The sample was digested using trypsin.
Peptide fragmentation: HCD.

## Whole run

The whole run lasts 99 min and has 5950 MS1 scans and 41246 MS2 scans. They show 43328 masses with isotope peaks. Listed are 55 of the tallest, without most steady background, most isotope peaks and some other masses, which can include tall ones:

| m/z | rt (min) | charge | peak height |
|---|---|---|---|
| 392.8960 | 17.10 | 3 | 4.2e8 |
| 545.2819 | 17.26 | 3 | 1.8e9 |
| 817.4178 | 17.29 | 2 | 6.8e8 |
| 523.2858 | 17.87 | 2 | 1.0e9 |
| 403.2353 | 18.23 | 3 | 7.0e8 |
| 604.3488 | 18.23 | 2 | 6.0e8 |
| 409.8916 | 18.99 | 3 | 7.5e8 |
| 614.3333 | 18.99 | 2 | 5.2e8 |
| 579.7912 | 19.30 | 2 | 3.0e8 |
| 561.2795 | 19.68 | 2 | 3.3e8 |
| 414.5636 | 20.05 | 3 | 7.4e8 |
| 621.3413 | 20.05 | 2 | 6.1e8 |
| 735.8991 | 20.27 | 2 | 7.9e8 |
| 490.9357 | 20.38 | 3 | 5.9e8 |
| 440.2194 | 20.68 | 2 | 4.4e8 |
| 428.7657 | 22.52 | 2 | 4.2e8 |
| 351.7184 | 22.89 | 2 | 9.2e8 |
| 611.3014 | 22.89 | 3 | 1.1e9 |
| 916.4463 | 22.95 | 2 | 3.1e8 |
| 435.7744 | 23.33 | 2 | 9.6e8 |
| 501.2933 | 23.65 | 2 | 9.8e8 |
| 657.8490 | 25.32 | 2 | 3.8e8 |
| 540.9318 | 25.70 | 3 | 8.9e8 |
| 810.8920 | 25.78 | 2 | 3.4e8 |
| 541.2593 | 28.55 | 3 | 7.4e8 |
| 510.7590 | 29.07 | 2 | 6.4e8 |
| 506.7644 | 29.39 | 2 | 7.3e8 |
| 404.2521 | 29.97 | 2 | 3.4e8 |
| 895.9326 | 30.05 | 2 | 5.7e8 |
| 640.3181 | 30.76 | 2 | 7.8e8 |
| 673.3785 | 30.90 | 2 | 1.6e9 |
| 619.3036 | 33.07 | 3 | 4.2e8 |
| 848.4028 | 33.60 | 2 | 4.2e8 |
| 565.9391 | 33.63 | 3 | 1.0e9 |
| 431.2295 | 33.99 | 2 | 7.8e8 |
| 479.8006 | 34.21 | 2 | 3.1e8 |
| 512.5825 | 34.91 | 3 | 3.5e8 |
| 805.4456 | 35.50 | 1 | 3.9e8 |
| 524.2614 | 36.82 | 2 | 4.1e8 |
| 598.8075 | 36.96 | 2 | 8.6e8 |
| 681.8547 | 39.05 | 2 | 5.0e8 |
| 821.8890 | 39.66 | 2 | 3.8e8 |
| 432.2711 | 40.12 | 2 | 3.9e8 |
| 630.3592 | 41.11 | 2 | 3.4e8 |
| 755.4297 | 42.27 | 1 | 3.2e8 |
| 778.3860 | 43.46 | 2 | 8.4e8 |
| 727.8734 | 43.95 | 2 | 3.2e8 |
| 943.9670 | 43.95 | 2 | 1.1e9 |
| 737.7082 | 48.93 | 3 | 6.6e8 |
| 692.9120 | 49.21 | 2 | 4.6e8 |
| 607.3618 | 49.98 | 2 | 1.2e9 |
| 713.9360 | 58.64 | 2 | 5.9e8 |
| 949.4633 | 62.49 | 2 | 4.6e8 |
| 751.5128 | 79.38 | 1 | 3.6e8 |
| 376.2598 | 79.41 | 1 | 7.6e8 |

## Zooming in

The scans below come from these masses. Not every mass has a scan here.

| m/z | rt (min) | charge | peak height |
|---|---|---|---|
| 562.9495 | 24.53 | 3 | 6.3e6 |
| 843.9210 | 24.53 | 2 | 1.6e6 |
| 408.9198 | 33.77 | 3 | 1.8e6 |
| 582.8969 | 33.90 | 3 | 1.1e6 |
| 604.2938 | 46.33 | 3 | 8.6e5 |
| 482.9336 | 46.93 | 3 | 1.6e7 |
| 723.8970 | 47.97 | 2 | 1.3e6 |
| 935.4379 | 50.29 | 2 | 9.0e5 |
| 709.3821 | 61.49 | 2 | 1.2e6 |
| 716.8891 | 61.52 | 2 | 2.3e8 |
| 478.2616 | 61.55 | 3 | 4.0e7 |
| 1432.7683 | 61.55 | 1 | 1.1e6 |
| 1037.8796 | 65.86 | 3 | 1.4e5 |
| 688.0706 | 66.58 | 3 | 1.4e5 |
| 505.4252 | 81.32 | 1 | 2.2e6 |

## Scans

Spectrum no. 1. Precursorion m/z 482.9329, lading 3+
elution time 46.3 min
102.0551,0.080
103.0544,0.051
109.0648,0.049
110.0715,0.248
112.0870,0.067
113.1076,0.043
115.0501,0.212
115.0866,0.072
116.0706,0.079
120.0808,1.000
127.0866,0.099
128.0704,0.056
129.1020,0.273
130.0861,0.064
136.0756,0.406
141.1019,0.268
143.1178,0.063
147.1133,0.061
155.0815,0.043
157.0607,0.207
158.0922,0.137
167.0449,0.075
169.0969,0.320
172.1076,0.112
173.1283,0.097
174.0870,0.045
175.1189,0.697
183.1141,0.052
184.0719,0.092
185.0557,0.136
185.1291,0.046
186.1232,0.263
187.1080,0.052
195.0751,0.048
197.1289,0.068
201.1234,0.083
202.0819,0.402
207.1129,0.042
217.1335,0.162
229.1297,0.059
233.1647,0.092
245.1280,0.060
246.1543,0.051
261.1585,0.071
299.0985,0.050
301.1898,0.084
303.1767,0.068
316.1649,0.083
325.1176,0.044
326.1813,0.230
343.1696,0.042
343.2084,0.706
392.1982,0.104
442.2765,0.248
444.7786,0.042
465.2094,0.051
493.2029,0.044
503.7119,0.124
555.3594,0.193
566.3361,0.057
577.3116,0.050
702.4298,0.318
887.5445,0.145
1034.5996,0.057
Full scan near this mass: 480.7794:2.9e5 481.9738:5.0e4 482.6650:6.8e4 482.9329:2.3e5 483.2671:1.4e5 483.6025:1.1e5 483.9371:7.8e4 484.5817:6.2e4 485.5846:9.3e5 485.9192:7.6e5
Assignment: SNNPFK(cam)FLVPAR - 90%
Marked peaks: immonium R-NH3 = 112.0870, immonium F = 120.0808, int PA-CO = 141.1019, y1-NH3+ = 158.0922, int PA = 169.0969, y3++ = 172.1076, a2+ = 174.0870, y1+ = 175.1189, b2-H2O+ = 184.0719, b2-NH3+ = 185.0557, int VP = 197.1289, b2+ = 202.0819, int PF-CO = 217.1335, y2-NH3+ = 229.1297, int FL-CO = 233.1647, int PF = 245.1280, y2+ = 246.1543, int FL = 261.1585, b3-NH3+ = 299.0985, y3-NH3+ = 326.1813, y3+ = 343.2084, y4+ = 442.2765, y5+ = 555.3594, y9++ = 566.3361, int PFK(cam)F = 577.3116, y6+ = 702.4298, y7+ = 887.5445

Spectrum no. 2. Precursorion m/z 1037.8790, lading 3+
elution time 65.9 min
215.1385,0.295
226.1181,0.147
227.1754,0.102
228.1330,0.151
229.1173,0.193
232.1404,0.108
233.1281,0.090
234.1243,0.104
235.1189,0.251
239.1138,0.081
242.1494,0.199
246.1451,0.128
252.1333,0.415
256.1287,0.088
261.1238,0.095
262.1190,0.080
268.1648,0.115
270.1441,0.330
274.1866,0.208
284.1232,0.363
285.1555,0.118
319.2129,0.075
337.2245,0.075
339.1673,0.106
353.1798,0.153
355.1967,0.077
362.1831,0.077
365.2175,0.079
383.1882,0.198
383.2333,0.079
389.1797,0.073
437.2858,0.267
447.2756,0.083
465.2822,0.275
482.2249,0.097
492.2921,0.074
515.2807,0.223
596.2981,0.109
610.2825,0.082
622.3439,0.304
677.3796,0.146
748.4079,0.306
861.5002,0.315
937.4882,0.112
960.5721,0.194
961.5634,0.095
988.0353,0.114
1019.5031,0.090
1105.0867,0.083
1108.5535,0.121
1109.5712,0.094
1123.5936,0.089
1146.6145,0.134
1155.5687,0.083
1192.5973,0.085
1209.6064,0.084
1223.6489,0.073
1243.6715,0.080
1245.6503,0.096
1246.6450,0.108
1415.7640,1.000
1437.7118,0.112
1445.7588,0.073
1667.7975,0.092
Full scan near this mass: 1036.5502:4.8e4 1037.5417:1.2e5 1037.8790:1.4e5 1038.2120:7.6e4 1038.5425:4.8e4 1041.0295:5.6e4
Assignment: TNDRAAVSHVNQVFRATPGEVLANAFGLR selected as M+1 - 85%
Marked peaks: int AAV = 242.1494, int ATP-H2O = 252.1333, int TPG = 256.1287, int ATP = 270.1441, int PGE = 284.1232, y4+ = 492.2921, y12++ = 622.3439, y6+ = 677.3796, y7+ = 748.4079, y8+ = 861.5002, y9+ = 960.5721, y11+ = 1146.6145, y12+ = 1243.6715, y14+ = 1415.7640

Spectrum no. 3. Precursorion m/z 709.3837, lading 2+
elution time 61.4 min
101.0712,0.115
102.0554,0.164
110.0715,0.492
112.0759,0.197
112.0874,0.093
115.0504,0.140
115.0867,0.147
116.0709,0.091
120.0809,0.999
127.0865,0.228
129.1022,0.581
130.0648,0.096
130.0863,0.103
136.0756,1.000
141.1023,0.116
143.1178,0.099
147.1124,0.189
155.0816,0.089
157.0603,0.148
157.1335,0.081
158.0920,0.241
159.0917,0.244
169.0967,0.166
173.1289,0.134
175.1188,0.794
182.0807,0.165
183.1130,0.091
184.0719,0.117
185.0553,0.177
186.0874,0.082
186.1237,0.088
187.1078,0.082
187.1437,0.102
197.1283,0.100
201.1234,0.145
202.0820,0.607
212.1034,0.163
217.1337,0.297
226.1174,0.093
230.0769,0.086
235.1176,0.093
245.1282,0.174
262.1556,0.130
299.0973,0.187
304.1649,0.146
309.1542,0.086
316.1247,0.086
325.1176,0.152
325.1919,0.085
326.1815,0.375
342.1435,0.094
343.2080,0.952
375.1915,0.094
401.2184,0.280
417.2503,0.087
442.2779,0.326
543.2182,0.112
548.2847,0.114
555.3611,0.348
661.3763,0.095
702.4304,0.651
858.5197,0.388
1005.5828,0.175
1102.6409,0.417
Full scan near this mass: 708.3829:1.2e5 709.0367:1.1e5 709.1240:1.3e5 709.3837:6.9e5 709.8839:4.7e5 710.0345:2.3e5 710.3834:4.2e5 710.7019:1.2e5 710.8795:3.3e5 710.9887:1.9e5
Compared with scan 1, the neutral mass is about 29.02 Da lighter. Shared peaks include that scan's b2+, y1+, y3+, y4+, y5+ and y6+. Shifted by that mass: scan 1's y7+ to 858.5197.
Assignment: SNNPFK(fo)FLVPAR - 90%
Marked peaks: immonium R-NH3 = 112.0874, immonium F = 120.0809, int PA-CO = 141.1023, y1-NH3+ = 158.0920, int PA = 169.0967, y1+ = 175.1188, b2-H2O+ = 184.0719, b2-NH3+ = 185.0553, int VP = 197.1283, b2+ = 202.0820, int NP = 212.1034, int PF-CO = 217.1337, int PF = 245.1282, b3-NH3+ = 299.0973, int FK(fo) = 304.1649, b3+ = 316.1247, y3-NH3+ = 326.1815, y3+ = 343.2080, int PFK(fo) = 401.2184, int K(fo)FL = 417.2503, y4+ = 442.2779, b5-NH3+ = 543.2182, int PFK(fo)F = 548.2847, y5+ = 555.3611, y6+ = 702.4304, y7+ = 858.5197, y8+ = 1005.5828, y9+ = 1102.6409

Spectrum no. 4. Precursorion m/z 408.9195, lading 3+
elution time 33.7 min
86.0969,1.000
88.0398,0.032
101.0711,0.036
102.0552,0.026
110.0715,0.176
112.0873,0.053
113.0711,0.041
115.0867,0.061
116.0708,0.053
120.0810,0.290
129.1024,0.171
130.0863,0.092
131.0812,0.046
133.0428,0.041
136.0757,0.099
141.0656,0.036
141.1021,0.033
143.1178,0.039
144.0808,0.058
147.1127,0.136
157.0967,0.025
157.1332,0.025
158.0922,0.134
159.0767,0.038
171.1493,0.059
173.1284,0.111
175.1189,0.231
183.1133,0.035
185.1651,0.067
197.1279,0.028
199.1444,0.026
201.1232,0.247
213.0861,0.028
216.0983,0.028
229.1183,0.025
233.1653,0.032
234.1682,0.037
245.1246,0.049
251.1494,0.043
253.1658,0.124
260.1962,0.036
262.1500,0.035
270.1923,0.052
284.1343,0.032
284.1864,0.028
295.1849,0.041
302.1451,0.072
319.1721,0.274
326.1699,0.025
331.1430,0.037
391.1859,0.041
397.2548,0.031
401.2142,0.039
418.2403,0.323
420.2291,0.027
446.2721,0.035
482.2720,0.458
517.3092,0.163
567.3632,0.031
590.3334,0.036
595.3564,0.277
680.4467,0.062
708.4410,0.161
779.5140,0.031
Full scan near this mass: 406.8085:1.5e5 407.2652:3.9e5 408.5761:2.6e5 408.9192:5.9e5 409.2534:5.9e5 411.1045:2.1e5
Assignment: LRPDLLVVGSR - 99%
Marked peaks: immonium L/I = 86.0969, immonium D = 88.0398, immonium R-NH3 = 112.0873, int VG-CO = 129.1024, int VG = 157.0967, y1-NH3+ = 158.0922, int VV-CO = 171.1493, y1+ = 175.1189, int VV = 199.1444, int DL-CO = 201.1232, int PD = 213.0861, int DL = 229.1183, y2-NH3+ = 245.1246, b2-NH3+ = 253.1658, y2+ = 262.1500, b2+ = 270.1923, y3-NH3+ = 302.1451, y3+ = 319.1721, int PDL = 326.1699, y4-NH3+ = 401.2142, y4+ = 418.2403, b4+ = 482.2720, y5+ = 517.3092, a5+ = 567.3632, b5+ = 595.3564, a6+ = 680.4467, b6+ = 708.4410

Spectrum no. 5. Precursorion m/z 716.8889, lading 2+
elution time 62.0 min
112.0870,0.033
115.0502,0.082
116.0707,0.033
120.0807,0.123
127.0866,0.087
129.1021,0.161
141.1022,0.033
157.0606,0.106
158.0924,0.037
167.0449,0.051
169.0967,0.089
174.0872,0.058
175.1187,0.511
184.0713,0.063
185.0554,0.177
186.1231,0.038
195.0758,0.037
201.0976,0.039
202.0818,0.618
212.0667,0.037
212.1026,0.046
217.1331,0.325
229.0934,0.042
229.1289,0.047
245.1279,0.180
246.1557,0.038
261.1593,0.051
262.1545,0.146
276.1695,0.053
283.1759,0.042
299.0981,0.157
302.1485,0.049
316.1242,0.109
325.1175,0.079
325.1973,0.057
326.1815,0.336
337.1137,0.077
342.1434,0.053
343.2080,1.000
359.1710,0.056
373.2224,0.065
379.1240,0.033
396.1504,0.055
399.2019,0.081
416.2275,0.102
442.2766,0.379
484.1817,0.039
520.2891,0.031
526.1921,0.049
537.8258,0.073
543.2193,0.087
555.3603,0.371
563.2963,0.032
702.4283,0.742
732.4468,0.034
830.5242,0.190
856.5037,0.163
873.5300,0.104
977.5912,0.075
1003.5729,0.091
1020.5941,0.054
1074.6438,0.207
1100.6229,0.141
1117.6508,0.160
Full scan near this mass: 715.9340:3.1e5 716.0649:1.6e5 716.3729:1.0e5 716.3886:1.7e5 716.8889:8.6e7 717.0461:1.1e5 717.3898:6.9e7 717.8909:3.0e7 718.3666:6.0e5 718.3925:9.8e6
Relative to scan 1, the neutral mass is about 14.01 Da lighter. Recurring here: that scan's b2+, y1+, y2+, y3+, y4+, y5+ and y6+. Shifted by that mass: that scan's y7+ to 873.5300.
Assignment: SNNPFK(carb)FLVPAR - 90%
Marked peaks: immonium R-NH3 = 112.0870, immonium F = 120.0807, int PA-CO = 141.1022, y1-NH3+ = 158.0924, int PA = 169.0967, a2+ = 174.0872, y1+ = 175.1187, b2-H2O+ = 184.0713, b2-NH3+ = 185.0554, int NN-CO = 201.0976, b2+ = 202.0818, int NP = 212.1026, int PF-CO = 217.1331, int NN = 229.0934, y2-NH3+ = 229.1289, int PF = 245.1279, y2+ = 246.1557, int FL = 261.1593, b3-NH3+ = 299.0981, b3+ = 316.1242, y3-H2O+ = 325.1973, y3-NH3+ = 326.1815, y3+ = 343.2080, int NPF = 359.1710, b4-NH3+ = 396.1504, int PFK(carb) = 416.2275, y4+ = 442.2766, b5-NH3+ = 543.2193, y5+ = 555.3603, int PFK(carb)F = 563.2963, y6+ = 702.4283, y7-NH3+ = 856.5037, y7+ = 873.5300, y8-NH3+ = 1003.5729, y8+ = 1020.5941, y9-NH3+ = 1100.6229, y9+ = 1117.6508

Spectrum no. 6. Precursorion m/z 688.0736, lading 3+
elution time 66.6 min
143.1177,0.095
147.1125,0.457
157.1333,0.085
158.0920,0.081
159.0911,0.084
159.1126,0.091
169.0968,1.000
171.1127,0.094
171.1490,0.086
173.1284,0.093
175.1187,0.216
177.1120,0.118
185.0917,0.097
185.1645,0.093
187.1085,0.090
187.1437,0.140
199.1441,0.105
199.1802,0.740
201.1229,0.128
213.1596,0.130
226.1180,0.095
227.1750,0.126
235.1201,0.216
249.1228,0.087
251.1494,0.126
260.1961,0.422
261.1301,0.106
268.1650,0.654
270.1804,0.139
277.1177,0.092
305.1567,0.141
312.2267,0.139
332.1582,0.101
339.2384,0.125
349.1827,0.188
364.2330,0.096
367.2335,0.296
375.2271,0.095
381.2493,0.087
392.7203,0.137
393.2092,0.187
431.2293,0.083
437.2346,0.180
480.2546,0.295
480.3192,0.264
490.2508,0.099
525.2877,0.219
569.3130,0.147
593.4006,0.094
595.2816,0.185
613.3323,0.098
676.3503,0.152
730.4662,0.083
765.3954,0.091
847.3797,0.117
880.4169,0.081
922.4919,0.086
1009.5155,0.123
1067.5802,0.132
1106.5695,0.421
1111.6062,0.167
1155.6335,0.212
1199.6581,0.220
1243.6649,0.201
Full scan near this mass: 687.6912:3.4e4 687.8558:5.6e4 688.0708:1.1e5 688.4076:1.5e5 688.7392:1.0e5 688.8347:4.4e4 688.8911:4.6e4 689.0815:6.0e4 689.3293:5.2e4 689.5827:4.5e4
Assignment: LIPAVVLLHPSFVSVDDIK - 90%
Marked peaks: y1+ = 147.1125, a2+ = 199.1802, b2+ = 227.1750, y2+ = 260.1961, int PAV = 268.1650, int AVV = 270.1804, int VVL = 312.2267, int PSF = 332.1582, int LLH = 364.2330, int PAVV = 367.2335, y3+ = 375.2271, int IPAV = 381.2493, int PSFV = 431.2293, int PAVVL = 480.3192, y4+ = 490.2508, b6+ = 593.4006, y6+ = 676.3503, y8+ = 922.4919, y9+ = 1009.5155, y10+ = 1106.5695

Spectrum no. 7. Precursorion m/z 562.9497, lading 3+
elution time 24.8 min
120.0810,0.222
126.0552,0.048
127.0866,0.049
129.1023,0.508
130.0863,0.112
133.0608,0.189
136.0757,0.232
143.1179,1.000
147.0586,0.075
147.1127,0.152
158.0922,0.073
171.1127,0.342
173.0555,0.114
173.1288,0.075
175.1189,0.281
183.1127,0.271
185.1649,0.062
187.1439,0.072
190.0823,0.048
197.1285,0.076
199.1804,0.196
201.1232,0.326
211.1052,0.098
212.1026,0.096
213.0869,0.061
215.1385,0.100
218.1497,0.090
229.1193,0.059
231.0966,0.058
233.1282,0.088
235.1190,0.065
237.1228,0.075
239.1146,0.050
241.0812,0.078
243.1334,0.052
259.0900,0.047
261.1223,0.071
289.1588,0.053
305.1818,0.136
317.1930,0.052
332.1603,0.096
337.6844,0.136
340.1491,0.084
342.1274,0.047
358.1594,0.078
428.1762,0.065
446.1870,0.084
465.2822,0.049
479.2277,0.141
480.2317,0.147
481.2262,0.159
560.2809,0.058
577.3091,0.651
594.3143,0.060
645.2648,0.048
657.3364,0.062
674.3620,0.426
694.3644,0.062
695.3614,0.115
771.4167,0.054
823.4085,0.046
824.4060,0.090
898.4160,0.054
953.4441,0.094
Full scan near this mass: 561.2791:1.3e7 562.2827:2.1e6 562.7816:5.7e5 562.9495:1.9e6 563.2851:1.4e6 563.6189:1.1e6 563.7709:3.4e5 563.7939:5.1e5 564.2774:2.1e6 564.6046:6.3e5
Assignment: EVELKN(deam)DSPPPYAAR - 90%
Marked peaks: immonium Y = 136.0757, y1-NH3+ = 158.0922, y1+ = 175.1189, a2+ = 201.1232, b2-H2O+ = 211.1052, b2+ = 229.1193, y5++ = 289.1588, y3+ = 317.1930, int PYA = 332.1603, y6++ = 337.6844, b3-H2O+ = 340.1491, b3+ = 358.1594, int KN(deam)DS = 446.1870, y5-NH3+ = 560.2809, y5+ = 577.3091, y6-NH3+ = 657.3364, y6+ = 674.3620, y7+ = 771.4167, b8-H2O+ = 898.4160

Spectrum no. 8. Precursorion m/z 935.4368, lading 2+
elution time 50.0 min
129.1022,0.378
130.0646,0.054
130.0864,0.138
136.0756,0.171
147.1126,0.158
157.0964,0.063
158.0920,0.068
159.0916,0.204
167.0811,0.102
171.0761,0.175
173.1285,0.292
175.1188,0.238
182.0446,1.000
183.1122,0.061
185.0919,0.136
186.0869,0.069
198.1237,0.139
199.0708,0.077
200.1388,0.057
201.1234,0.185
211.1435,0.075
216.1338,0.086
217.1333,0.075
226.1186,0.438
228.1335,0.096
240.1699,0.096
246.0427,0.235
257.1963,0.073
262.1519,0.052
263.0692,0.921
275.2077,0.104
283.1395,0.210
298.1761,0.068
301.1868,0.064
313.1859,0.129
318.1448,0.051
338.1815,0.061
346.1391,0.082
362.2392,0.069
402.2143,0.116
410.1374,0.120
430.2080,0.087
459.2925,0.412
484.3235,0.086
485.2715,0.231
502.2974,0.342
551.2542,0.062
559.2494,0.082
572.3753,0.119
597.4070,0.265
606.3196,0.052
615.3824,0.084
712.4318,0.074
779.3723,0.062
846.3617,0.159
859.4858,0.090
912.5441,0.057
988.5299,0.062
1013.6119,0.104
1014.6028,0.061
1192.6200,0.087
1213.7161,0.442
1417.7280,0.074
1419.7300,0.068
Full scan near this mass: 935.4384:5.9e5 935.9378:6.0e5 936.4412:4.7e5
Assignment: unidentified

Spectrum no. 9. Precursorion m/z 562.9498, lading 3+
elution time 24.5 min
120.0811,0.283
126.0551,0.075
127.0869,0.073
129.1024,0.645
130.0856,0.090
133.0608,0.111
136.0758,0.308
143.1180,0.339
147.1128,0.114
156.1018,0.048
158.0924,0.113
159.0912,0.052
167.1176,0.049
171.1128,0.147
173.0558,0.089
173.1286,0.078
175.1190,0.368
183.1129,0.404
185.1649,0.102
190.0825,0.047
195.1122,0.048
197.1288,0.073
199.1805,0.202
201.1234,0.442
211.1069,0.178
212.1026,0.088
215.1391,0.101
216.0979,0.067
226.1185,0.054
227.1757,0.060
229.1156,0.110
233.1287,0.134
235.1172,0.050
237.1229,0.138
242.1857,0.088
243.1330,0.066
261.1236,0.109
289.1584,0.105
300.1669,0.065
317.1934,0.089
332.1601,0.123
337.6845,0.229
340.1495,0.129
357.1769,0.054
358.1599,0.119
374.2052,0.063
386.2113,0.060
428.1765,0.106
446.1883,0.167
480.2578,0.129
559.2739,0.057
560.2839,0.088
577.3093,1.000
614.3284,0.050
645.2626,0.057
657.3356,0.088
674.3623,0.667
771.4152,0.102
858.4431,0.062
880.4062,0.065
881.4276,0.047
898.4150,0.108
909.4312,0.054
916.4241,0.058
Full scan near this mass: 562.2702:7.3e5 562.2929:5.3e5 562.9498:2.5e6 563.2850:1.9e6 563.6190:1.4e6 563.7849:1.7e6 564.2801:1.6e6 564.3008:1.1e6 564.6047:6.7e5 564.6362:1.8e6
The same precursor as scan 7 and at about the same time. Recurring here: that scan's b3+, y1+, y3+, y5+, y5++, y6+, y6++ and y7+.
Assignment: EVELKN(deam)DSPPPYAAR - 85%
Marked peaks: immonium Y = 136.0758, y1-NH3+ = 158.0924, int PP-CO = 167.1176, y1+ = 175.1190, int PP = 195.1122, a2+ = 201.1234, b2-H2O+ = 211.1069, int EL-CO = 215.1391, b2+ = 229.1156, int PY-CO = 233.1287, int LK = 242.1857, int EL = 243.1330, int PY = 261.1236, y5++ = 289.1584, y3-NH3+ = 300.1669, y3+ = 317.1934, int PYA = 332.1601, y6++ = 337.6845, b3-H2O+ = 340.1495, b3+ = 358.1599, y7++ = 386.2113, int KN(deam)DS = 446.1883, y4+ = 480.2578, y5-NH3+ = 560.2839, y5+ = 577.3093, y6-NH3+ = 657.3356, y6+ = 674.3623, y7+ = 771.4152, y8+ = 858.4431, b8-H2O+ = 898.4150, b8+ = 916.4241

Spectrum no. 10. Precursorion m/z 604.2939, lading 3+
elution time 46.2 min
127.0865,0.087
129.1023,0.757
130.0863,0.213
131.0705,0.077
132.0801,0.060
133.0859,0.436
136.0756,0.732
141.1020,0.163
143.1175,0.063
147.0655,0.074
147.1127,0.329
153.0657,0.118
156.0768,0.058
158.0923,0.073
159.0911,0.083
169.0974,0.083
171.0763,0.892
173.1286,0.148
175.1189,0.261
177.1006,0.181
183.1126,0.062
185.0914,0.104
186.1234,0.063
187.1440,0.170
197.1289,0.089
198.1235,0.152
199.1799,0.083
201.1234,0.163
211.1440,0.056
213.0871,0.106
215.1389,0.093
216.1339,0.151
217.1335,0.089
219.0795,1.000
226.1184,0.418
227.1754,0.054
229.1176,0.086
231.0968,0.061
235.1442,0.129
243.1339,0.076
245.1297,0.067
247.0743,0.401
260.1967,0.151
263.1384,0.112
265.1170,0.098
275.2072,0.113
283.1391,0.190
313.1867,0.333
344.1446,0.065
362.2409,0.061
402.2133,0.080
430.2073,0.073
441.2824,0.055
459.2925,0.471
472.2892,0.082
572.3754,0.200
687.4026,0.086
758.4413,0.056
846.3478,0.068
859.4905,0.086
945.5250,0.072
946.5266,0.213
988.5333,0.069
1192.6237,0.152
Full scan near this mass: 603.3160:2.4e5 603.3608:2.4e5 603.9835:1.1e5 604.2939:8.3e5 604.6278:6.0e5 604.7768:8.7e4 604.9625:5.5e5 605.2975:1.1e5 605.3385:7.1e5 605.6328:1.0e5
Assignment: DMFPQGFETADLPSKK - 99%
Marked peaks: y1-H2O+ = 129.1023, y1-NH3+ = 130.0863, y1+ = 147.1127, a2+ = 219.0795, b2+ = 247.0743, y2+ = 275.2072, int PQG = 283.1391, int PSK = 313.1867, y3+ = 362.2409, int FPQG = 430.2073, y4-H2O+ = 441.2824, y4+ = 459.2925, y5+ = 572.3754, y6+ = 687.4026, y7+ = 758.4413, y8+ = 859.4905, y9+ = 988.5333, y11+ = 1192.6237

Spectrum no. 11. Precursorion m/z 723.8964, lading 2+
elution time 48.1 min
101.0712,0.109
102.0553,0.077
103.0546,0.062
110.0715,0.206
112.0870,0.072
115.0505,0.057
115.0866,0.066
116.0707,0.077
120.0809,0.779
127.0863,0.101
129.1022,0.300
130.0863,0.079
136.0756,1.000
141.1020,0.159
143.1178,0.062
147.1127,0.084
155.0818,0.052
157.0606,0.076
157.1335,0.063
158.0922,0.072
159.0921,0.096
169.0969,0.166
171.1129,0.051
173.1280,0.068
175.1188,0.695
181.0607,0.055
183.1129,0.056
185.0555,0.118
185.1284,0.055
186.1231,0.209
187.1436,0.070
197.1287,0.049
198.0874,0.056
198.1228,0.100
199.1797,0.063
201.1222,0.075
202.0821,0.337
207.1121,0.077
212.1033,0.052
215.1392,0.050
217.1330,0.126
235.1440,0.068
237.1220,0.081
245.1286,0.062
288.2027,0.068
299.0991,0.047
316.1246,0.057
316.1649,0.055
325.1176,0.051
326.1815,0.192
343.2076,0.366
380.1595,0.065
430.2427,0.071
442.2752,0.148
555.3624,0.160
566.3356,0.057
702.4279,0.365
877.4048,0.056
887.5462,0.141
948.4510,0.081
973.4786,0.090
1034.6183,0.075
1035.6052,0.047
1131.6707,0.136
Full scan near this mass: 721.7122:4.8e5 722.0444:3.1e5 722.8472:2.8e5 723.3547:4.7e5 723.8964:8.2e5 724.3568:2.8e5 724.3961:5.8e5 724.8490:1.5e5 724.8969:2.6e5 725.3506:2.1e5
The same neutral mass as scan 1, in a different charge state, but 2 min later. Shared peaks include scan 1's b2+, y1+, y3+, y4+, y5+, y6+, y7+ and y9++.
Assignment: SNNPFK(cam)FLVPAR - 90%
Marked peaks: immonium R-NH3 = 112.0870, immonium F = 120.0809, int PA-CO = 141.1020, y1-NH3+ = 158.0922, int PA = 169.0969, y1+ = 175.1188, b2-NH3+ = 185.0555, int VP = 197.1287, b2+ = 202.0821, int NP = 212.1033, int PF-CO = 217.1330, int PF = 245.1286, b3-NH3+ = 299.0991, b3+ = 316.1246, y3-NH3+ = 326.1815, y3+ = 343.2076, int PFK(cam) = 430.2427, y4+ = 442.2752, y5+ = 555.3624, y9++ = 566.3356, y6+ = 702.4279, y7+ = 887.5462, y8+ = 1034.6183, y9+ = 1131.6707

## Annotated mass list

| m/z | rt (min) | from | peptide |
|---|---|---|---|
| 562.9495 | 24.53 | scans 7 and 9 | EVELKN(deam)DSPPPYAAR |
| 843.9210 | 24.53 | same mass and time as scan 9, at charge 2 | EVELKN(deam)DSPPPYAAR |
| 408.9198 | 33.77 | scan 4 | LRPDLLVVGSR |
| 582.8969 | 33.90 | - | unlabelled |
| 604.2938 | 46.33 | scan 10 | DMFPQGFETADLPSKK |
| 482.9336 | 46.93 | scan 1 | SNNPFK(cam)FLVPAR |
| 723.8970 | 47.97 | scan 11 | SNNPFK(cam)FLVPAR |
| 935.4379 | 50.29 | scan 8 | unlabelled |
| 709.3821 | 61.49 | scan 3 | SNNPFK(fo)FLVPAR |
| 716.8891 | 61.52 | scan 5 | SNNPFK(carb)FLVPAR |
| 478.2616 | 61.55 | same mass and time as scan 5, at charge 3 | SNNPFK(carb)FLVPAR |
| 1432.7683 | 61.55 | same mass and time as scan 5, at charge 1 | SNNPFK(carb)FLVPAR |
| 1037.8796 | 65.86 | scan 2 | TNDRAAVSHVNQVFRATPGEVLANAFGLR selected as M+1 |
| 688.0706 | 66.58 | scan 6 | LIPAVVLLHPSFVSVDDIK |
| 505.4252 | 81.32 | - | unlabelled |